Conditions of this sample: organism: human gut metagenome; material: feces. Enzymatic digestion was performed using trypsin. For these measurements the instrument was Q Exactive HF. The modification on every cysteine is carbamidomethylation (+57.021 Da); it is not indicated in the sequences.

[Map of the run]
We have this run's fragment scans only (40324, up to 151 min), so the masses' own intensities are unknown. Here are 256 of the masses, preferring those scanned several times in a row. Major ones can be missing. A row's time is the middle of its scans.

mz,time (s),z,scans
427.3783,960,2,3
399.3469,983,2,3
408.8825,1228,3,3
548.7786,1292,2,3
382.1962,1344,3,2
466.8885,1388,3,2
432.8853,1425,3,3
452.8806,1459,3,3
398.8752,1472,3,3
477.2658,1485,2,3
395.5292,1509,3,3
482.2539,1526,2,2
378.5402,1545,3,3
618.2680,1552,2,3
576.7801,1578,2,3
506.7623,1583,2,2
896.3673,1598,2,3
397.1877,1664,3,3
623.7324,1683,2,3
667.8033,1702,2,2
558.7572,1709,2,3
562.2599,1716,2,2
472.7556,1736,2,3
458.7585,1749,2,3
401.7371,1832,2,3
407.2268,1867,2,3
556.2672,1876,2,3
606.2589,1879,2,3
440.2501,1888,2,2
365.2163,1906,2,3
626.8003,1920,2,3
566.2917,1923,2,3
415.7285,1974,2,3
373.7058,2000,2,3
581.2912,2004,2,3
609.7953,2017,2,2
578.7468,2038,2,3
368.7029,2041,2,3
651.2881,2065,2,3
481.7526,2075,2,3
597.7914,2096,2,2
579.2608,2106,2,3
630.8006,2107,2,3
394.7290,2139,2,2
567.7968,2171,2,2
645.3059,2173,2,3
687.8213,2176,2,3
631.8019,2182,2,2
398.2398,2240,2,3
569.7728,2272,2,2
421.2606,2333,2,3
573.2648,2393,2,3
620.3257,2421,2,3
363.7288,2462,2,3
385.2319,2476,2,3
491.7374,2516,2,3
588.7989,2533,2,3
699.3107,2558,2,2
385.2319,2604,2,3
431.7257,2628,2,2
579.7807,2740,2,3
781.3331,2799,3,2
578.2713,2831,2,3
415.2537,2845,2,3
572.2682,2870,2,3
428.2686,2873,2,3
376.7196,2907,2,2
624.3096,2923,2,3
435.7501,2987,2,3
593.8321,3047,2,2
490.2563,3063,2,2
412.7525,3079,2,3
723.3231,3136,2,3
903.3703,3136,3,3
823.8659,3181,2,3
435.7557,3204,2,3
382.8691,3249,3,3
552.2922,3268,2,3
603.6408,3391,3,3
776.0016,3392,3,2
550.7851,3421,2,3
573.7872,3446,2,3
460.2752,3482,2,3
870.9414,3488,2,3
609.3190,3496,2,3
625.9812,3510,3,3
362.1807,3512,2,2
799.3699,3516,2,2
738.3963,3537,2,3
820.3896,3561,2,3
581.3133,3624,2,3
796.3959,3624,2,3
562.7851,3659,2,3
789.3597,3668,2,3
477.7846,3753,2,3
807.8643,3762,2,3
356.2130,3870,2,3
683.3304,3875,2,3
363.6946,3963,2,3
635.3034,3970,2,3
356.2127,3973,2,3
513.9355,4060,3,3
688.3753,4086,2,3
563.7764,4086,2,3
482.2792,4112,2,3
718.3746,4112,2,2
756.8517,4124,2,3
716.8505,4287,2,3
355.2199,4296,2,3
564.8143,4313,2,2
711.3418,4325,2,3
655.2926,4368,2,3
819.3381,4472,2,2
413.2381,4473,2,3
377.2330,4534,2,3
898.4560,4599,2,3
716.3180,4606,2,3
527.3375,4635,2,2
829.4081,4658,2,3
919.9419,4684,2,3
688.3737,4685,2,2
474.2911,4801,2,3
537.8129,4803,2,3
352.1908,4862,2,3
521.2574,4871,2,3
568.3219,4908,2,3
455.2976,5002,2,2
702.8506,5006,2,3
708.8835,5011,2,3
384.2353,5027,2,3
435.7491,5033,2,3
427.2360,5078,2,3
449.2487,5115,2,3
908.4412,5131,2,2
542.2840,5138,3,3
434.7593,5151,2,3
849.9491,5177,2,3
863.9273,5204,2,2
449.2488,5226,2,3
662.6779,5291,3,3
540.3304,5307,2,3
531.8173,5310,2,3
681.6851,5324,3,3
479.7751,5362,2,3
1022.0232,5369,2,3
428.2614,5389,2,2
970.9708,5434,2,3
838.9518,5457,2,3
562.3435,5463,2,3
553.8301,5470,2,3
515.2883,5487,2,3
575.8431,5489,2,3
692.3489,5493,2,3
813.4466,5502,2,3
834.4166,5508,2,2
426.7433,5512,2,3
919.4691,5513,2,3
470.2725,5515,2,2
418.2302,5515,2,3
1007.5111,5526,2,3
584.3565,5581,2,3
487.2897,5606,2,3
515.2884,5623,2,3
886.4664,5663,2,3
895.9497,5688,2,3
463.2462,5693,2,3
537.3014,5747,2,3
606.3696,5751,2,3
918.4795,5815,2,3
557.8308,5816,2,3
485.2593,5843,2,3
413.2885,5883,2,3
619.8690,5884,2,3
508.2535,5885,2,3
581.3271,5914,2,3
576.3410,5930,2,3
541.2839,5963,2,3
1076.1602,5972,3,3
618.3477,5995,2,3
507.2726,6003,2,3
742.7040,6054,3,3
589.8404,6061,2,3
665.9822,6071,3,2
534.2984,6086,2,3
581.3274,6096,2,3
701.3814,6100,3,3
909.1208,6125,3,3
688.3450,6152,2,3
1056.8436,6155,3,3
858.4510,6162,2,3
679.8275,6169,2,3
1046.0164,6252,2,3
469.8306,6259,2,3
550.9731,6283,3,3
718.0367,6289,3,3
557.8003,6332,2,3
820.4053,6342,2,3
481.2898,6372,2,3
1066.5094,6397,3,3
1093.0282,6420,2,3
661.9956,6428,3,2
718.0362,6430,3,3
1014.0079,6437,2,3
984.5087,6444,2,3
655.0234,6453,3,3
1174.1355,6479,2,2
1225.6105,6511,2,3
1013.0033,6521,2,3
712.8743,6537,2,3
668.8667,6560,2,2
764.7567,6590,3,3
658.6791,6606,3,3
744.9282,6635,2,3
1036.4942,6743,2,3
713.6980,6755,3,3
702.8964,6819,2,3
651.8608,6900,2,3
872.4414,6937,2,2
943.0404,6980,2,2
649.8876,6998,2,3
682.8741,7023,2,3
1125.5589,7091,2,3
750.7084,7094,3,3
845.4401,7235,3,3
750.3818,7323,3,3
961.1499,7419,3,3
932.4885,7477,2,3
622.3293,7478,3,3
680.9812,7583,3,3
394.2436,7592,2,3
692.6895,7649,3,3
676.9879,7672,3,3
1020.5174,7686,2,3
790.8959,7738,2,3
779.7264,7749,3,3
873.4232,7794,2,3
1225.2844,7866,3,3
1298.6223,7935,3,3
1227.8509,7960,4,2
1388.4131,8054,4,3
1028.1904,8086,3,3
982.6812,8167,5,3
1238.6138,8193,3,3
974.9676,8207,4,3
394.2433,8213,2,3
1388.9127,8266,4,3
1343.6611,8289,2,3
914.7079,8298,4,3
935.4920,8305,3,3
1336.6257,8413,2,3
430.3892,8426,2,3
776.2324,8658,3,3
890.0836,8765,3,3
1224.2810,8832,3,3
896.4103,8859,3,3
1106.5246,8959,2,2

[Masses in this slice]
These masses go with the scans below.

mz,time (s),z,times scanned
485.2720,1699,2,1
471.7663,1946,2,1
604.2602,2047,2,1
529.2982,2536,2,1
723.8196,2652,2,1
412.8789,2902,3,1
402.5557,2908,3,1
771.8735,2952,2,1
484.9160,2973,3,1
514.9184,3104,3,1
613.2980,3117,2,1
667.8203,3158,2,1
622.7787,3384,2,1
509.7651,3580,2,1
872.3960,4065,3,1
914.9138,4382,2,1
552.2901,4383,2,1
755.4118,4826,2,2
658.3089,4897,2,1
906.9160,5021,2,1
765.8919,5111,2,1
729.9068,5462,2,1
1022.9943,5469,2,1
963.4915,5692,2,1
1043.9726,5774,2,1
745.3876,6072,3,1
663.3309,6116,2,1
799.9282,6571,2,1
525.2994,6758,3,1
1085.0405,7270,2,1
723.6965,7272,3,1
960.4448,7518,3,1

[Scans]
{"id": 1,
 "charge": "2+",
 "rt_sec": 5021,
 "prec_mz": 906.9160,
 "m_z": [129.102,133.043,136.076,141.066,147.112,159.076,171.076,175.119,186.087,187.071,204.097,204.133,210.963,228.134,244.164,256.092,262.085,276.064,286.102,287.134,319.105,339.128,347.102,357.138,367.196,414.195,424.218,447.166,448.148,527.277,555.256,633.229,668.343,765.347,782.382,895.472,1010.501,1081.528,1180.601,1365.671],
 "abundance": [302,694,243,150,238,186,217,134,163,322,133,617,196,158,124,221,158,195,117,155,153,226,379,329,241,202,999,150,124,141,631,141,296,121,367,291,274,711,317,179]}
Annotated peaks:
147.112	y1
204.133	y2
367.196	y3
424.218	y4
555.256	y5
668.343	y6
782.382	y7
895.472	y8
1010.501	y9
1081.528	y10
1180.601	y11
1365.671	y13
187.071	b2
347.102	b3
448.148	b4
633.229	b6
129.102	y1-H2O
765.347	y7-NH3
159.076	a2
319.105	a3
186.087	GQ internal
228.134	QV internal
262.085	CT internal
276.064	DC internal
287.134	TGQ internal
414.195	QVAD internal
447.166	CTGQ internal
133.043	imm C(cam)
136.076	imm Y
Leading candidate: ADCTGQVADINLMGYGK
Confidence: 99%

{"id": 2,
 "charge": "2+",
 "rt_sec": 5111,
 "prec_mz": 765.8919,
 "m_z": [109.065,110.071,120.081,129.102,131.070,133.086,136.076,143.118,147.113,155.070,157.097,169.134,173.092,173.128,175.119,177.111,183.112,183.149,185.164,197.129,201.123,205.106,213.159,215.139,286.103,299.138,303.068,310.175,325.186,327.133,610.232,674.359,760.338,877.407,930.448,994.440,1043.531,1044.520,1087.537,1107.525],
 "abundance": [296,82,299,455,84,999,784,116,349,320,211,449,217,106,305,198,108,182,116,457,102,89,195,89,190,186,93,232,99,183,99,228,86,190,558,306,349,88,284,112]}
Annotated peaks:
175.119	y1
994.440	y9
1107.525	y10
157.097	b2
325.186	b4
760.338	y7-CH4SO
930.448	y9-CH4SO
1043.531	y10-CH4SO
129.102	a2
1044.520	y10-CH4SO 13C
Leading candidate: VGAPVIGLVDCAGM[+15.9949]R
Confidence: 90%

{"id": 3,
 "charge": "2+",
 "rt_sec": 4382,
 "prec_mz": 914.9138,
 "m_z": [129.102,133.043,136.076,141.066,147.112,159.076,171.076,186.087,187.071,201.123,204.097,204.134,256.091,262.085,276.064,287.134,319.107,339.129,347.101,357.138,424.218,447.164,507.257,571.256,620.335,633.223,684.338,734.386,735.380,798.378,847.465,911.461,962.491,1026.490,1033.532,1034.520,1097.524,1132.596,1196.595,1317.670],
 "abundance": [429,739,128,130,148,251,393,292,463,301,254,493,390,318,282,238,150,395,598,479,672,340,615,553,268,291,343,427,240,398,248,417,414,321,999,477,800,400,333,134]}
Relative to scan 1, this peptide measures about 16.00 Da heavier. Shared peaks include scan 1's b2, b3, b6, y1, y2 and y4. Shifted by that mass: that scan's y5 to 571.256, y6 to 684.338, y7 to 798.378, y8 to 911.461, y9 to 1026.490.
Annotated peaks:
147.112	y1
204.134	y2
424.218	y4
571.256	y5
684.338	y6
798.378	y7
911.461	y8
1026.490	y9
1097.524	y10
1196.595	y11
187.071	b2
347.101	b3
633.223	b6
129.102	y1-H2O
507.257	y5-CH4SO
620.335	y6-CH4SO
734.386	y7-CH4SO
847.465	y8-CH4SO
962.491	y9-CH4SO
1033.532	y10-CH4SO
1132.596	y11-CH4SO
1317.670	y13-CH4SO
159.076	a2
319.107	a3
186.087	GQ internal
262.085	CT internal
276.064	DC internal
287.134	TGQ internal
447.164	CTGQ internal
133.043	imm C(cam)
136.076	imm Y
735.380	y7-CH4SO 13C
1034.520	y10-CH4SO 13C
Leading candidate: ADCTGQVADINLM[+15.9949]GYGK
Confidence: 99%

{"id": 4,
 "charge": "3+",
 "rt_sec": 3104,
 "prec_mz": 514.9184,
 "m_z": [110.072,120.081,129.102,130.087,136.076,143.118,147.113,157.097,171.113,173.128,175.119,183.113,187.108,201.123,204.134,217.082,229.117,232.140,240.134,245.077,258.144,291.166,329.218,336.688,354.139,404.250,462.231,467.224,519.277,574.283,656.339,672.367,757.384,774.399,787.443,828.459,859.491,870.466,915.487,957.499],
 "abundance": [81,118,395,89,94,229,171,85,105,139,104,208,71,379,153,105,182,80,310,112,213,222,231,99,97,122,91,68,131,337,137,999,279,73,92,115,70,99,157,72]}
Annotated peaks:
147.113	y1
204.134	y2
404.250	y4
519.277	y5
656.339	y6
757.384	y7
870.466	y8
957.499	y9
229.117	b2
129.102	y1-H2O
130.087	y1-NH3
187.108	y2-NH3
201.123	a2
240.134	VTG-H2O internal
258.144	VTG internal
354.139	THD internal
467.224	ITHD internal
110.072	imm H
Leading candidate: LDENNSITHDVTGK
Confidence: 99%

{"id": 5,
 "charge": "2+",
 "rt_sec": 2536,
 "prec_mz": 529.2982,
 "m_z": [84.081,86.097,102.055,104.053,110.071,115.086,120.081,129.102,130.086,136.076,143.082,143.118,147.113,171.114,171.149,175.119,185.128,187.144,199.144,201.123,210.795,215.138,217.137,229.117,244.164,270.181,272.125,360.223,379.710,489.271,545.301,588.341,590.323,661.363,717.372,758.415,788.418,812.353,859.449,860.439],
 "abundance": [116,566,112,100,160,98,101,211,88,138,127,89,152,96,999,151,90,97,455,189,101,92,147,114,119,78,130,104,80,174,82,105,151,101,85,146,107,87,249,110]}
Annotated peaks:
147.113	y1
360.223	y3
489.271	y4
588.341	y5
717.372	y6
788.418	y7
859.449	y8
199.144	b2
270.181	b3
129.102	y1-H2O
130.086	y1-NH3
171.149	a2
272.125	AAE internal
84.081	imm K-NH3
102.055	imm E
860.439	y8 13C
Leading candidate: VVAAEVENVK
Confidence: 99%

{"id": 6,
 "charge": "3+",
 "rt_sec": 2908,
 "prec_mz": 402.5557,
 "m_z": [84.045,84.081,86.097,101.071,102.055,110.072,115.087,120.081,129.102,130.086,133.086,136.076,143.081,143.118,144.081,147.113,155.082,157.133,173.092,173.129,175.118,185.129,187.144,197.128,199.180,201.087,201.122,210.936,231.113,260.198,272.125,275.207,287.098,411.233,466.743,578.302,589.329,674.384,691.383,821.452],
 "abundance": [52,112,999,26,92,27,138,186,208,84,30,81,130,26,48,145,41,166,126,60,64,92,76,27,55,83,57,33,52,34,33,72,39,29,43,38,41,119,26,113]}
Annotated peaks:
147.113	y1
275.207	y2
674.384	y6
821.452	y7
411.233	y7++
185.129	b2
129.102	y1-H2O
130.086	y1-NH3
466.743	y8-H2O++
157.133	a2
115.087	AA-CO internal
143.081	AA internal
173.092	AE-CO internal
201.087	AE internal
272.125	AAE internal
287.098	GDN internal
84.045	imm E-H2O
84.081	imm K-NH3
86.097	imm L/I
102.055	imm E
120.081	imm F
Leading candidate: IAAEFGDNIKK
Confidence: 99%

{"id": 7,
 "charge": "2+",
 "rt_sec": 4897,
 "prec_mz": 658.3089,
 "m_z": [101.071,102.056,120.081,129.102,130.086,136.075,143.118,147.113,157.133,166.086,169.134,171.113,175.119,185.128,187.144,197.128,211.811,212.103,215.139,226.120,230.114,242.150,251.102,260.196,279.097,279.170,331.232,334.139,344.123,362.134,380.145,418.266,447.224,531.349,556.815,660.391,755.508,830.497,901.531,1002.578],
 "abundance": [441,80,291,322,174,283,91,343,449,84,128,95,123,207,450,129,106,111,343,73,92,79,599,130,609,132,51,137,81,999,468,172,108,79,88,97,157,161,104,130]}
Annotated peaks: no assignments
Leading candidate: unassigned

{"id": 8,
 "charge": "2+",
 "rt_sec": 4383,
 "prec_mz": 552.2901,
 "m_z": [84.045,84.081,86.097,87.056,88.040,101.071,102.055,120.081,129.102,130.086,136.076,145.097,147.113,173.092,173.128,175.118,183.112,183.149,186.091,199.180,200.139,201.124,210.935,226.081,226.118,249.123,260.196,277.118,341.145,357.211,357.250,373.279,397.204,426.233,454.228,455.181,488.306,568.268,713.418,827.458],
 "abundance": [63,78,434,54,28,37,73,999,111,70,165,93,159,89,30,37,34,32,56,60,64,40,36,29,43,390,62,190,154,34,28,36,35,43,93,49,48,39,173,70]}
Annotated peaks:
147.113	y1
260.196	y2
373.279	y3
488.306	y4
713.418	y6
357.211	y6++
827.458	y7
277.118	b2
129.102	y1-H2O
130.086	y1-NH3
249.123	a2
226.118	PQ internal
341.145	ENP internal
454.228	PQDI internal
455.181	NPQD internal
84.045	imm E-H2O
84.081	imm K-NH3
86.097	imm L/I
87.056	imm N
88.040	imm D
101.071	imm Q
102.055	imm E
120.081	imm F
Leading candidate: FENPQDILK
Confidence: 99%

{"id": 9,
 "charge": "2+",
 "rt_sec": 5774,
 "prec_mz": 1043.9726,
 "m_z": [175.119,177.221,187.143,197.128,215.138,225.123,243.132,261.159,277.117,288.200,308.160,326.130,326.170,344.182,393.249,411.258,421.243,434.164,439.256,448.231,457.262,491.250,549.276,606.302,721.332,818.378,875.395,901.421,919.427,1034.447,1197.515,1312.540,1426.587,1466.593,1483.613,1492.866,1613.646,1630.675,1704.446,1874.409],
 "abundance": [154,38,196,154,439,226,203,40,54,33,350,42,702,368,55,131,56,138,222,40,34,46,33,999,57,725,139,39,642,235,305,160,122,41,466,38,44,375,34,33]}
Annotated peaks:
175.119	y1
288.200	y2
448.231	y3
549.276	y4
606.302	y5
721.332	y6
818.378	y7
919.427	y8
1034.447	y9
1197.515	y10
1312.540	y11
1426.587	y12
1483.613	y13
1630.675	y14
243.132	b2
344.182	b3
457.262	b4
901.421	y8-H2O
1466.593	y13-NH3
1613.646	y14-NH3
225.123	b2-H2O
326.170	b3-H2O
439.256	b4-H2O
215.138	a2
261.159	IF internal
434.164	FGND internal
Leading candidate: ELTIFGNDYDTPDGTCIR
Confidence: 99%

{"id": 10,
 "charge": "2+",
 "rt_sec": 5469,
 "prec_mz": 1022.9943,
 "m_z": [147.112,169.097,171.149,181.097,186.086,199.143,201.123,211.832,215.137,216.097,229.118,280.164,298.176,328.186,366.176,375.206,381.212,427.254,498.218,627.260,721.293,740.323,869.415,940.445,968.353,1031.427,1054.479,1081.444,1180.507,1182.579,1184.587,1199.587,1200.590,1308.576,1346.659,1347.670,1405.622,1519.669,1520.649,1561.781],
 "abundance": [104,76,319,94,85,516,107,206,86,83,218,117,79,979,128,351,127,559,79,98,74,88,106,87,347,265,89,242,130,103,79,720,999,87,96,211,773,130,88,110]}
Annotated peaks: no assignments
Leading candidate: unidentified

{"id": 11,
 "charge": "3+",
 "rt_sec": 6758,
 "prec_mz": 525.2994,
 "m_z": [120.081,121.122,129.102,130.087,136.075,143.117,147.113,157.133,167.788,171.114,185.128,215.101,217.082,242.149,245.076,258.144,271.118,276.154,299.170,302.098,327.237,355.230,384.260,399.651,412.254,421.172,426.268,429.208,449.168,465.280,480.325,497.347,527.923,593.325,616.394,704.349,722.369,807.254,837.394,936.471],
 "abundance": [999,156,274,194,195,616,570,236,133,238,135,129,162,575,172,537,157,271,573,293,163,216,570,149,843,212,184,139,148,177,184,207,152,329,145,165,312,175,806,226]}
Annotated peaks:
147.113	y1
276.154	y2
593.325	y5
722.369	y6
837.394	y7
936.471	y8
171.114	b2
355.230	b4
412.254	b5
129.102	y1-H2O
130.087	y1-NH3
258.144	y2-H2O
704.349	y6-H2O
143.117	a2
327.237	a4
384.260	a5
157.133	AI-CO internal
185.128	AI internal
215.101	VD internal
217.082	DE-CO internal
242.149	IAG internal
245.076	DE internal
302.098	DEG internal
449.168	DEGF internal
120.081	imm F
Leading candidate: VAIAGILVDEGFIEK
Confidence: 98%

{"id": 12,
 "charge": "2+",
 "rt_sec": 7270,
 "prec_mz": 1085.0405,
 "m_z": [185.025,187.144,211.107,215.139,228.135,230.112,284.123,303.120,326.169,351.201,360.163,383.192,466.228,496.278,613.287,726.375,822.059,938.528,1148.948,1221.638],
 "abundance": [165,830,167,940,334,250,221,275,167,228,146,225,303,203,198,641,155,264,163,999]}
Annotated peaks:
351.201	y3
466.228	y4
613.287	y5
726.375	y6
938.528	y8
1221.638	y11
215.139	b2
187.144	a2
228.135	VQ internal
284.123	DPA internal
383.192	PADV internal
496.278	PADVI internal
Leading candidate: TLVQEFDDPADVIIFDGFK
Confidence: 90%

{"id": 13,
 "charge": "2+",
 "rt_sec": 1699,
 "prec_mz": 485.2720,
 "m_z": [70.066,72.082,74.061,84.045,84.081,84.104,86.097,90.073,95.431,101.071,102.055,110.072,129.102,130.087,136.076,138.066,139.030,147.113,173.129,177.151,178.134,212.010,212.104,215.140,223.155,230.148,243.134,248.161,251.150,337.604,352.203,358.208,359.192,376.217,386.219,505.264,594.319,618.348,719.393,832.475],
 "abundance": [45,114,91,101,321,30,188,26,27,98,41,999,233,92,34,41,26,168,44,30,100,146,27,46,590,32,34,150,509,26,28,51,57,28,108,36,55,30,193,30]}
Annotated peaks:
147.113	y1
248.161	y2
376.217	y3
505.264	y4
618.348	y5
719.393	y6
832.475	y7
251.150	b2
352.203	b3
594.319	b5
129.102	y1-H2O
130.087	y1-NH3
230.148	y2-H2O
358.208	y3-H2O
359.192	y3-NH3
223.155	a2
215.140	LT internal
243.134	LE internal
74.061	imm T
84.045	imm E-H2O
84.081	imm K-NH3
86.097	imm L/I
101.071	imm Q
102.055	imm E
110.072	imm H
Leading candidate: HLTLEQTK
Confidence: 99%

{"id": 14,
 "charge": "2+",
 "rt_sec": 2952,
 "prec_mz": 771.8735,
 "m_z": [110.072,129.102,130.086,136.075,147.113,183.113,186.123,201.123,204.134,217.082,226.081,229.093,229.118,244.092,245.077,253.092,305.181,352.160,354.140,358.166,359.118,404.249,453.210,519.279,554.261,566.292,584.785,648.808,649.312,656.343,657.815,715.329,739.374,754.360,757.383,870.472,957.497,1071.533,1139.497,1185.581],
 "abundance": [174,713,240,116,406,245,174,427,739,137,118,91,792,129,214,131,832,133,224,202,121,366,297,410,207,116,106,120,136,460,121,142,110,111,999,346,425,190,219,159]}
Same neutral mass as scan 4, at another charge, but 3 min earlier. Recurring here: scan 4's y1, y2, y4, y5, y6, y7, y8 and y9.
Annotated peaks:
147.113	y1
204.134	y2
305.181	y3
404.249	y4
519.279	y5
656.343	y6
757.383	y7
870.472	y8
957.497	y9
1071.533	y10
1185.581	y11
657.815	y12++
715.329	y13++
229.118	b2
358.166	b3
1139.497	b10
129.102	y1-H2O
130.086	y1-NH3
186.123	y2-H2O
739.374	y7-H2O
584.785	y11-NH3++
648.808	y12-H2O++
649.312	y12-NH3++
201.123	a2
217.082	DE-CO internal
226.081	EN-H2O internal
229.093	NN internal
244.092	EN internal
245.077	DE internal
253.092	HD internal
352.160	HDV internal
354.140	THD internal
359.118	DEN internal
453.210	THDV internal
110.072	imm H
Leading candidate: LDENNSITHDVTGK
Confidence: 99%

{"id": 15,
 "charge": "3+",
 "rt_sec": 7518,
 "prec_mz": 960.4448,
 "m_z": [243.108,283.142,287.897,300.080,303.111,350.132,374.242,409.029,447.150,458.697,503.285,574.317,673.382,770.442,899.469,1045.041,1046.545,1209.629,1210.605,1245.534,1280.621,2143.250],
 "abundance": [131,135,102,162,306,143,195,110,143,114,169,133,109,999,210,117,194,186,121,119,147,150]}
Annotated peaks:
374.242	y3
503.285	y4
574.317	y5
673.382	y6
770.442	y7
899.469	y8
1046.545	y9
1209.629	y10
1280.621	y11
300.080	b3-H2O
447.150	b4-H2O
243.108	QN internal
350.132	DSF internal
Leading candidate: DDSFASDFLGGQNPFAYFEPVAENIK at M+1
Confidence: 90%

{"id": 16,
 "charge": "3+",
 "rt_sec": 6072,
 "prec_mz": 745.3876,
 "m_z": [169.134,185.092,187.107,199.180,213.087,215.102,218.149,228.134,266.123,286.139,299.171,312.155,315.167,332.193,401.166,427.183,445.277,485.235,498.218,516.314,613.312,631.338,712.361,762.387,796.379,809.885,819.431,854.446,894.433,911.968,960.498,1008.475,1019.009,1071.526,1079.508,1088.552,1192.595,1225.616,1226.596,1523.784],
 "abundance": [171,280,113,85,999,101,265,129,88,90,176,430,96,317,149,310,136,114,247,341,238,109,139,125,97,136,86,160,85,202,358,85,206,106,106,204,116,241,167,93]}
Annotated peaks:
218.149	y2
332.193	y3
445.277	y4
516.314	y5
631.338	y6
960.498	y9
1088.552	y10
1225.616	y11
613.312	y11++
1523.784	y14
762.387	y14++
854.446	y16++
911.968	y17++
1019.009	y19++
312.155	b3
315.167	y3-NH3
1071.526	y10-NH3
169.134	a2
185.092	PD-CO internal
187.107	DV-CO internal
213.087	PD internal
215.102	DV internal
228.134	IN internal
266.123	HQ internal
286.139	VDA internal
299.171	AIN internal
401.166	DVDA internal
427.183	PDVD internal
498.218	PDVDA internal
Leading candidate: VPDVDAINALHQSELDALNAK at M+1
Confidence: 75%
Not ruled out: VPDVDAINALHQSELDAINAK at M+1 (25%)
Leucine and isoleucine cannot be told apart here.

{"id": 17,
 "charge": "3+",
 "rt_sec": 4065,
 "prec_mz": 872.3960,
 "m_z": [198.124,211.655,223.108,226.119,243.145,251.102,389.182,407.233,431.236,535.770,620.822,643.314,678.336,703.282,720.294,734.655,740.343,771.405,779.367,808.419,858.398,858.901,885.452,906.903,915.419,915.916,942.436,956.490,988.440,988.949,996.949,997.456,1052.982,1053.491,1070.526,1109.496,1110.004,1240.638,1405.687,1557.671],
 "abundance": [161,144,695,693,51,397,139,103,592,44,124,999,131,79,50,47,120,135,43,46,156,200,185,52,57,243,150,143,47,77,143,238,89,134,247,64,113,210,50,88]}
Annotated peaks:
431.236	y4
643.314	y6
771.405	y7
885.452	y8
956.490	y9
1070.526	y10
535.770	y10++
1240.638	y12
620.822	y12++
678.336	y13++
779.367	y15++
858.398	y17++
915.419	y18++
996.949	y19++
1109.496	y21++
251.102	b2
906.903	y18-NH3++
988.440	y19-NH3++
223.108	a2
198.124	PQ-CO internal
226.119	PQ internal
243.145	NK internal
389.182	PQY internal
858.901	y17++ 13C
988.949	y19-NH3++ 13C
997.456	y19++ 13C
1110.004	y21++ 13C
Leading candidate: SYFPQYNGTSDDGINANKPDGQAR
Confidence: 99%

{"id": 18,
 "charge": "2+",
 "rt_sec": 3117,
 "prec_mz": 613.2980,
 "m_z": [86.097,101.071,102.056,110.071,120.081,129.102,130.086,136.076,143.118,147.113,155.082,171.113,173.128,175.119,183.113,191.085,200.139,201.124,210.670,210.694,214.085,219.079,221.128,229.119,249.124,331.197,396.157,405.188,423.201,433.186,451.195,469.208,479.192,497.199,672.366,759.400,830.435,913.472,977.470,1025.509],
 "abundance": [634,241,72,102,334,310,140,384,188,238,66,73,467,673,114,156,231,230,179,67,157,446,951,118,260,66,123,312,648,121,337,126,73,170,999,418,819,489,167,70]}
Annotated peaks:
175.119	y1
672.366	y6
759.400	y7
830.435	y8
977.470	y9
249.124	b2
396.157	b3
913.472	y9-CH4SO
221.128	a2
191.085	M[+15.9949]A-CO internal
201.124	ID-CO internal
219.079	M[+15.9949]A internal
229.119	ID internal
86.097	imm L/I
120.081	imm F
Leading candidate: TFM[+15.9949]ASPATIDR
Confidence: 99%

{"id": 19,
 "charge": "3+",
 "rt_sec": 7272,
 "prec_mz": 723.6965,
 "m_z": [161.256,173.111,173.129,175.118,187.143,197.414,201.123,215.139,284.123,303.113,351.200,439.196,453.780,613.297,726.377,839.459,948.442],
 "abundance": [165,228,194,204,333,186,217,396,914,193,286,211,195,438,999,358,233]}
Same neutral mass as scan 12, at another charge and at about the same time. Shared peaks include scan 12's b2, y3, y5 and y6.
Annotated peaks:
351.200	y3
613.297	y5
726.377	y6
839.459	y7
215.139	b2
948.442	b8
187.143	a2
284.123	DPA internal
Leading candidate: TLVQEFDDPADVIIFDGFK
Confidence: 90%

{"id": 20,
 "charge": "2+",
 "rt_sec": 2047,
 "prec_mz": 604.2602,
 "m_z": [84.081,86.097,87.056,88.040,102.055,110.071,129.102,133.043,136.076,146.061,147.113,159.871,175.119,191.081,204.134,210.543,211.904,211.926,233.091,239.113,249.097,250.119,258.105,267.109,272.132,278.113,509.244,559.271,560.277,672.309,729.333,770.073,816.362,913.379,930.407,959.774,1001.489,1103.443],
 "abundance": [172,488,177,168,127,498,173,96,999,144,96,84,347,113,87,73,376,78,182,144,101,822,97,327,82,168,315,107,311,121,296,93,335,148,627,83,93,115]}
Annotated peaks:
175.119	y1
509.244	y4
672.309	y5
729.333	y6
816.362	y7
930.407	y8
278.113	b2
272.132	y2-NH3
913.379	y8-NH3
87.056	a1
250.119	a2
136.076	imm Y
Leading candidate: NYNSGYGYNR
Confidence: 99%

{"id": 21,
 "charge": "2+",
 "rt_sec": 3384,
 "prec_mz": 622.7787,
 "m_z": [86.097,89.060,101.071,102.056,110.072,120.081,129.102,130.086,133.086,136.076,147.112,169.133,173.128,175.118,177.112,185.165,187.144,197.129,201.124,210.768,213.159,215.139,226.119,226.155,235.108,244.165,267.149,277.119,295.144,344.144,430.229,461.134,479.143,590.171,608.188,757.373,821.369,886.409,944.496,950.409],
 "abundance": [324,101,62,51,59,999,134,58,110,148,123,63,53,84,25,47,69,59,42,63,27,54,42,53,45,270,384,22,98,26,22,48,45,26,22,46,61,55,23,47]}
Annotated peaks:
147.112	y1
244.165	y2
821.369	y7
950.409	y8
295.144	b2
129.102	y1-H2O
130.086	y1-NH3
226.155	y2-H2O
757.373	y7-CH4SO
886.409	y8-CH4SO
267.149	a2
169.133	VP-CO internal
197.129	VP internal
277.119	FE internal
344.144	DEV internal
479.143	ESM[+15.9949]D internal
102.056	imm E
120.081	imm F
Leading candidate: FFESM[+15.9949]DEVPK
Confidence: 90%

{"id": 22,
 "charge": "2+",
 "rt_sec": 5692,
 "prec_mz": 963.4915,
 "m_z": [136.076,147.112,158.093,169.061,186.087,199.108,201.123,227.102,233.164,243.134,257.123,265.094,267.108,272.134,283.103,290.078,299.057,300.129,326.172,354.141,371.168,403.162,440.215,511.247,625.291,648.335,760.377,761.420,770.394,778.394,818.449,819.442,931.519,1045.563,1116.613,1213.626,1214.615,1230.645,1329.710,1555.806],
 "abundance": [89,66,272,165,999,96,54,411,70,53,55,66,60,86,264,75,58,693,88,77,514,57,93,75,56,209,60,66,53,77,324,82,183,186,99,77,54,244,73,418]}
Annotated peaks:
147.112	y1
648.335	y5
761.420	y6
818.449	y7
931.519	y8
1045.563	y9
1116.613	y10
1230.645	y11
1329.710	y12
1555.806	y14
778.394	y14++
186.087	b2
300.129	b3
371.168	b4
1213.626	y11-NH3
169.061	b2-NH3
283.103	b3-NH3
354.141	b4-NH3
158.093	a2
272.134	a3
199.108	PE-CO internal
227.102	PE internal
243.134	EL internal
257.123	ANA internal
290.078	CE internal
326.172	PEV internal
403.162	LCE internal
440.215	PEVN internal
511.247	PEVNA internal
625.291	PEVNAN internal
819.442	y7 13C
1214.615	y11-NH3 13C
Leading candidate: NANAPEVNANLGLCELVK
Confidence: 99%

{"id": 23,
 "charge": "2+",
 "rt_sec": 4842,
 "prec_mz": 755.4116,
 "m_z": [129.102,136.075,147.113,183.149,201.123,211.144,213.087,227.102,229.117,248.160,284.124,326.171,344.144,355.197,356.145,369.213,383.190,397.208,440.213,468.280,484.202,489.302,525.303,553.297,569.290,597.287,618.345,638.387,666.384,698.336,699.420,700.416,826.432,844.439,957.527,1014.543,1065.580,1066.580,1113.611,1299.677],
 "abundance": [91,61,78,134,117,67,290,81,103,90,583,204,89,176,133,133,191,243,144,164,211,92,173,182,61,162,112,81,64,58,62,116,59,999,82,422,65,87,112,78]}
Annotated peaks:
147.113	y1
248.160	y2
489.302	y4
618.345	y5
844.439	y7
957.527	y8
1014.543	y9
1113.611	y10
1299.677	y12
211.144	b2
326.171	b3
397.208	b4
553.297	b6
666.384	b7
129.102	y1-H2O
826.432	y7-H2O
183.149	a2
369.213	a4
525.303	a6
638.387	a7
213.087	PD internal
227.102	PE internal
284.124	PDA internal
356.145	PEE internal
383.190	PDAV internal
440.213	PDAVG internal
484.202	PEEQ internal
597.287	PEEQL internal
698.336	PEEQLT internal
Leading candidate: LPDAVGIPEEQLTK
Confidence: 99%

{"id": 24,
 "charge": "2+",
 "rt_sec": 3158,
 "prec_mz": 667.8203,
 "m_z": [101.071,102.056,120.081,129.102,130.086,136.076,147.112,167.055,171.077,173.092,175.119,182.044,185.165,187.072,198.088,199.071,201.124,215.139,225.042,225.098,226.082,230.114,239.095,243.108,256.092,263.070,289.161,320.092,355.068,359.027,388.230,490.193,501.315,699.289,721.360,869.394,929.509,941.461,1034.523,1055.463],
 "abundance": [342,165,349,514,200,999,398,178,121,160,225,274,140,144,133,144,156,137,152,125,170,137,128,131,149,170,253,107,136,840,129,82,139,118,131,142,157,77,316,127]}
Annotated peaks:
147.112	y1
243.108	b2
129.102	y1-H2O
130.086	y1-NH3
225.098	b2-H2O
226.082	b2-NH3
101.071	a1
102.056	imm E
120.081	imm F
Leading candidate: QNLGQFANDAEK
Confidence: 60%

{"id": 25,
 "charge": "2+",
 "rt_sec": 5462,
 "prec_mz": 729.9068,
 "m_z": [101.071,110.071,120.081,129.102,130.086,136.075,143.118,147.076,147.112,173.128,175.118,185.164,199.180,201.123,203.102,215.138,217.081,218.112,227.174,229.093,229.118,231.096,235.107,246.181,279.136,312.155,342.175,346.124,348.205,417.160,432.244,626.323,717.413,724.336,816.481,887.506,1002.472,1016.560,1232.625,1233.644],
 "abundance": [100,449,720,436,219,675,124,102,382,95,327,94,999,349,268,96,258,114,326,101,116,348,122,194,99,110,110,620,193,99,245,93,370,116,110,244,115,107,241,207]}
Annotated peaks:
147.112	y1
246.181	y2
432.244	y4
717.413	y7
816.481	y8
887.506	y9
1016.560	y10
1232.625	y12
227.174	b2
129.102	y1-H2O
130.086	y1-NH3
199.180	a2
346.124	SEE internal
417.160	SEEA internal
1233.644	y12 13C
Leading candidate: ILSEEAVTAIADVK
Confidence: 99%

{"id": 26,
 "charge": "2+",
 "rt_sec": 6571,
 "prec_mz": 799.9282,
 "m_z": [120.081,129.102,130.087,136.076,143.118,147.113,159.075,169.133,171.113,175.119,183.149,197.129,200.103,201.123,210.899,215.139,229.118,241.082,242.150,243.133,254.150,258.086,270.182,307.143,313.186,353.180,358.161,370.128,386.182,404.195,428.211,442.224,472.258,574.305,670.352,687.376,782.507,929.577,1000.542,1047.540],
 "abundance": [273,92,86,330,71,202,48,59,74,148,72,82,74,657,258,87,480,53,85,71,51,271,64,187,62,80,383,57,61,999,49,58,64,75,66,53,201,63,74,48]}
Annotated peaks:
147.113	y1
307.143	y2
404.195	y3
574.305	y5
687.376	y6
1000.542	y9
229.118	b2
358.161	b3
670.352	b6
129.102	y1-H2O
130.087	y1-NH3
386.182	y3-H2O
201.123	a2
143.118	LG-CO internal
171.113	LG internal
200.103	QA internal
215.139	LE-CO internal
242.150	IQ internal
243.133	LE internal
258.086	PC internal
313.186	IQA internal
442.224	EIQA internal
Leading candidate: DLEIQALELGIPCK
Confidence: 99%

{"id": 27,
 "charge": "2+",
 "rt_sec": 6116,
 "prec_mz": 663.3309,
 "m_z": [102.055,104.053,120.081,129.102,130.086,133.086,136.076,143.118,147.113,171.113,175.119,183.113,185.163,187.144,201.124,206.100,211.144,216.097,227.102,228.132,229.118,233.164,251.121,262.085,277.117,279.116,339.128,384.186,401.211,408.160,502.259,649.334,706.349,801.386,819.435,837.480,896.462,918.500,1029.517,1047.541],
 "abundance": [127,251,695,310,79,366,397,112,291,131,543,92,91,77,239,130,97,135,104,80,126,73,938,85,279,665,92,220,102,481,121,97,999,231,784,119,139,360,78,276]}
Annotated peaks:
175.119	y1
401.211	y3
502.259	y4
649.334	y5
706.349	y6
819.435	y7
918.500	y8
1047.541	y9
279.116	b2
408.160	b3
384.186	y3-NH3
1029.517	y9-H2O
251.121	a2
143.118	LG-CO internal
171.113	LG internal
201.124	EV-CO internal
227.102	PE internal
229.118	EV internal
277.117	FE internal
102.055	imm E
104.053	imm M
120.081	imm F
Leading candidate: MFEVLGFTPER
Confidence: 99%

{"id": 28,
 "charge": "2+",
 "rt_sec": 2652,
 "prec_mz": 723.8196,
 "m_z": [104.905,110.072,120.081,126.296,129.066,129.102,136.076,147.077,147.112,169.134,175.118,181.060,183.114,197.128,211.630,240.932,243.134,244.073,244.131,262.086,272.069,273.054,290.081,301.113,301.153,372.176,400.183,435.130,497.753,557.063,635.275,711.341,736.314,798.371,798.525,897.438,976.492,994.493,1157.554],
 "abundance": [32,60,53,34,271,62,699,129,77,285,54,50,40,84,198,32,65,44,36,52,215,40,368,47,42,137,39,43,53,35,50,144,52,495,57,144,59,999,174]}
Annotated peaks:
175.118	y1
711.341	y6
798.371	y7
897.438	y8
994.493	y9
497.753	y9++
1157.554	y10
290.081	b2
976.492	y9-H2O
272.069	b2-H2O
435.130	b3-H2O
262.086	a2
169.134	PV-CO internal
197.128	PV internal
244.131	VSG internal
136.076	imm Y
Leading candidate: ECYPVSGQTYSR
Confidence: 99%

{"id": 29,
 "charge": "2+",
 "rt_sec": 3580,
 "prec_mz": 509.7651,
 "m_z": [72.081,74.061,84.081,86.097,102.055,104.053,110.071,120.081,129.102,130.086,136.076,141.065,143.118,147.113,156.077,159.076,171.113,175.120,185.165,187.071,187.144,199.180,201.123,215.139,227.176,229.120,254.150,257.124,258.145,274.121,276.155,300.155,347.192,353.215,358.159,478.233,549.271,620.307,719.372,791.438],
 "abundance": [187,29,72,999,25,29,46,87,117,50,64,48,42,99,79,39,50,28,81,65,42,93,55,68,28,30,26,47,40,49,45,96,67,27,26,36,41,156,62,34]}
Annotated peaks:
147.113	y1
276.155	y2
347.192	y3
478.233	y4
549.271	y5
620.307	y6
719.372	y7
187.071	b2
300.155	b3
129.102	y1-H2O
130.086	y1-NH3
258.145	y2-H2O
159.076	a2
143.118	VA-CO internal
171.113	VA internal
201.123	DL-CO internal
229.120	DL internal
274.121	AAM internal
72.081	imm V
84.081	imm K-NH3
86.097	imm L/I
102.055	imm E
104.053	imm M
Leading candidate: ADLVAAMAEK
Confidence: 99%

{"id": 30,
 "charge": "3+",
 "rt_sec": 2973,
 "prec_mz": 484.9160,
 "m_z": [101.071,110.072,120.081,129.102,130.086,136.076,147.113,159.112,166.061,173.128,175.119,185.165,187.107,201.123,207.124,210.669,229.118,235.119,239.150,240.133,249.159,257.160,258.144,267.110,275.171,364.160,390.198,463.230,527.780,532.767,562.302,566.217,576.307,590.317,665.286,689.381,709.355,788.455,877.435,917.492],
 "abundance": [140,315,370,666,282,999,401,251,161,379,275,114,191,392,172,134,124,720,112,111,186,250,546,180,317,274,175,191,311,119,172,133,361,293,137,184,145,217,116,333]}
Annotated peaks:
147.113	y1
275.171	y2
390.198	y3
590.317	y5
689.381	y6
788.455	y7
917.492	y8
527.780	y9++
576.307	y10++
187.107	b2
665.286	b6
129.102	y1-H2O
130.086	y1-NH3
257.160	y2-H2O
258.144	y2-NH3
159.112	a2
364.160	PHE internal
463.230	PHEV internal
562.302	PHEVV internal
101.071	imm Q
110.072	imm H
Leading candidate: VSDPHEVVSLDQK
Confidence: 99%

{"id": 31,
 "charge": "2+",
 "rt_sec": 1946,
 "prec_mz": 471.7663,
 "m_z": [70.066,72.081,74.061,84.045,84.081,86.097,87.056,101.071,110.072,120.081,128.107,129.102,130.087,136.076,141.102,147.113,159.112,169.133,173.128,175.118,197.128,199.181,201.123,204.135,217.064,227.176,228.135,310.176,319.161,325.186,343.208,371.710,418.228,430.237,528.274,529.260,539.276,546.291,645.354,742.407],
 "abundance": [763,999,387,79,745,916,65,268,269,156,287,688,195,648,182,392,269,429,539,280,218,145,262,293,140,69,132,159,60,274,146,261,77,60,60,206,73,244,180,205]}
Annotated peaks:
147.113	y1
204.135	y2
319.161	y3
418.228	y4
546.291	y5
645.354	y6
742.407	y7
371.710	y7++
201.123	b2
129.102	y1-H2O
130.087	y1-NH3
529.260	y5-NH3
173.128	a2
325.186	PVQ internal
539.276	PVQVN[+0.9840] internal
70.066	imm P
72.081	imm V
74.061	imm T
84.045	imm Q-NH3
84.081	imm K-NH3
101.071	imm Q
Leading candidate: VTPVQVN[+0.9840]GK
Confidence: 99%

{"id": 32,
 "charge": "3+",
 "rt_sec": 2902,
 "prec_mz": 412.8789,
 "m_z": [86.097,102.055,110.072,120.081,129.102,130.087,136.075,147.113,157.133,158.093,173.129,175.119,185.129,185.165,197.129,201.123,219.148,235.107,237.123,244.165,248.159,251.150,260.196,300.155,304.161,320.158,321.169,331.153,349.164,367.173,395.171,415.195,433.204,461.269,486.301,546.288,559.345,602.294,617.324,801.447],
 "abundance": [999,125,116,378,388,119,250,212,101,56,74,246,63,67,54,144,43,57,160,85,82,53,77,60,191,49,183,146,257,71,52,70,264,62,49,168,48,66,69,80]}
Annotated peaks:
175.119	y1
304.161	y2
433.204	y3
546.288	y4
617.324	y5
158.093	y1-NH3
415.195	y3-H2O
602.294	b5-H2O
157.133	AI-CO internal
185.129	AI internal
86.097	imm L/I
102.055	imm E
120.081	imm F
Leading candidate: KNFETAIEER
Confidence: 99%

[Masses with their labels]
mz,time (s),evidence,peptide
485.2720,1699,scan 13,HLTLEQTK
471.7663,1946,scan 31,VTPVQVN[+0.9840]GK
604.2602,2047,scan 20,NYNSGYGYNR
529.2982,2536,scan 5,VVAAEVENVK
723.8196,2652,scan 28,ECYPVSGQTYSR
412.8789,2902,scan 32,KNFETAIEER
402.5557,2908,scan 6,IAAEFGDNIKK
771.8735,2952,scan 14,LDENNSITHDVTGK
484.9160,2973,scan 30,VSDPHEVVSLDQK
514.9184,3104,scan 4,LDENNSITHDVTGK
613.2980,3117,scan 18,TFM[+15.9949]ASPATIDR
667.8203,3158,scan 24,QNLGQFANDAEK (uncertain)
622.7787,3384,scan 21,FFESM[+15.9949]DEVPK
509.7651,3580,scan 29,ADLVAAMAEK
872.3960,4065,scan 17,SYFPQYNGTSDDGINANKPDGQAR
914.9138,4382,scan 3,ADCTGQVADINLM[+15.9949]GYGK
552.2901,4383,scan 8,FENPQDILK
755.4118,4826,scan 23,LPDAVGIPEEQLTK
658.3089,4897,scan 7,no label
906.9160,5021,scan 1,ADCTGQVADINLMGYGK
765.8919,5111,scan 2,VGAPVIGLVDCAGM[+15.9949]R
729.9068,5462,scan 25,ILSEEAVTAIADVK
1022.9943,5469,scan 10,no label
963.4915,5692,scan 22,NANAPEVNANLGLCELVK
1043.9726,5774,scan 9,ELTIFGNDYDTPDGTCIR
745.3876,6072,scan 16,VPDVDAINALHQSELDALNAK at M+1 (I or L uncertain)
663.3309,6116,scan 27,MFEVLGFTPER
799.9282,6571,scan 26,DLEIQALELGIPCK
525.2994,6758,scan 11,VAIAGILVDEGFIEK
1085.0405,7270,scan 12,TLVQEFDDPADVIIFDGFK
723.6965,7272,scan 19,TLVQEFDDPADVIIFDGFK
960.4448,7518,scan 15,DDSFASDFLGGQNPFAYFEPVAENIK at M+1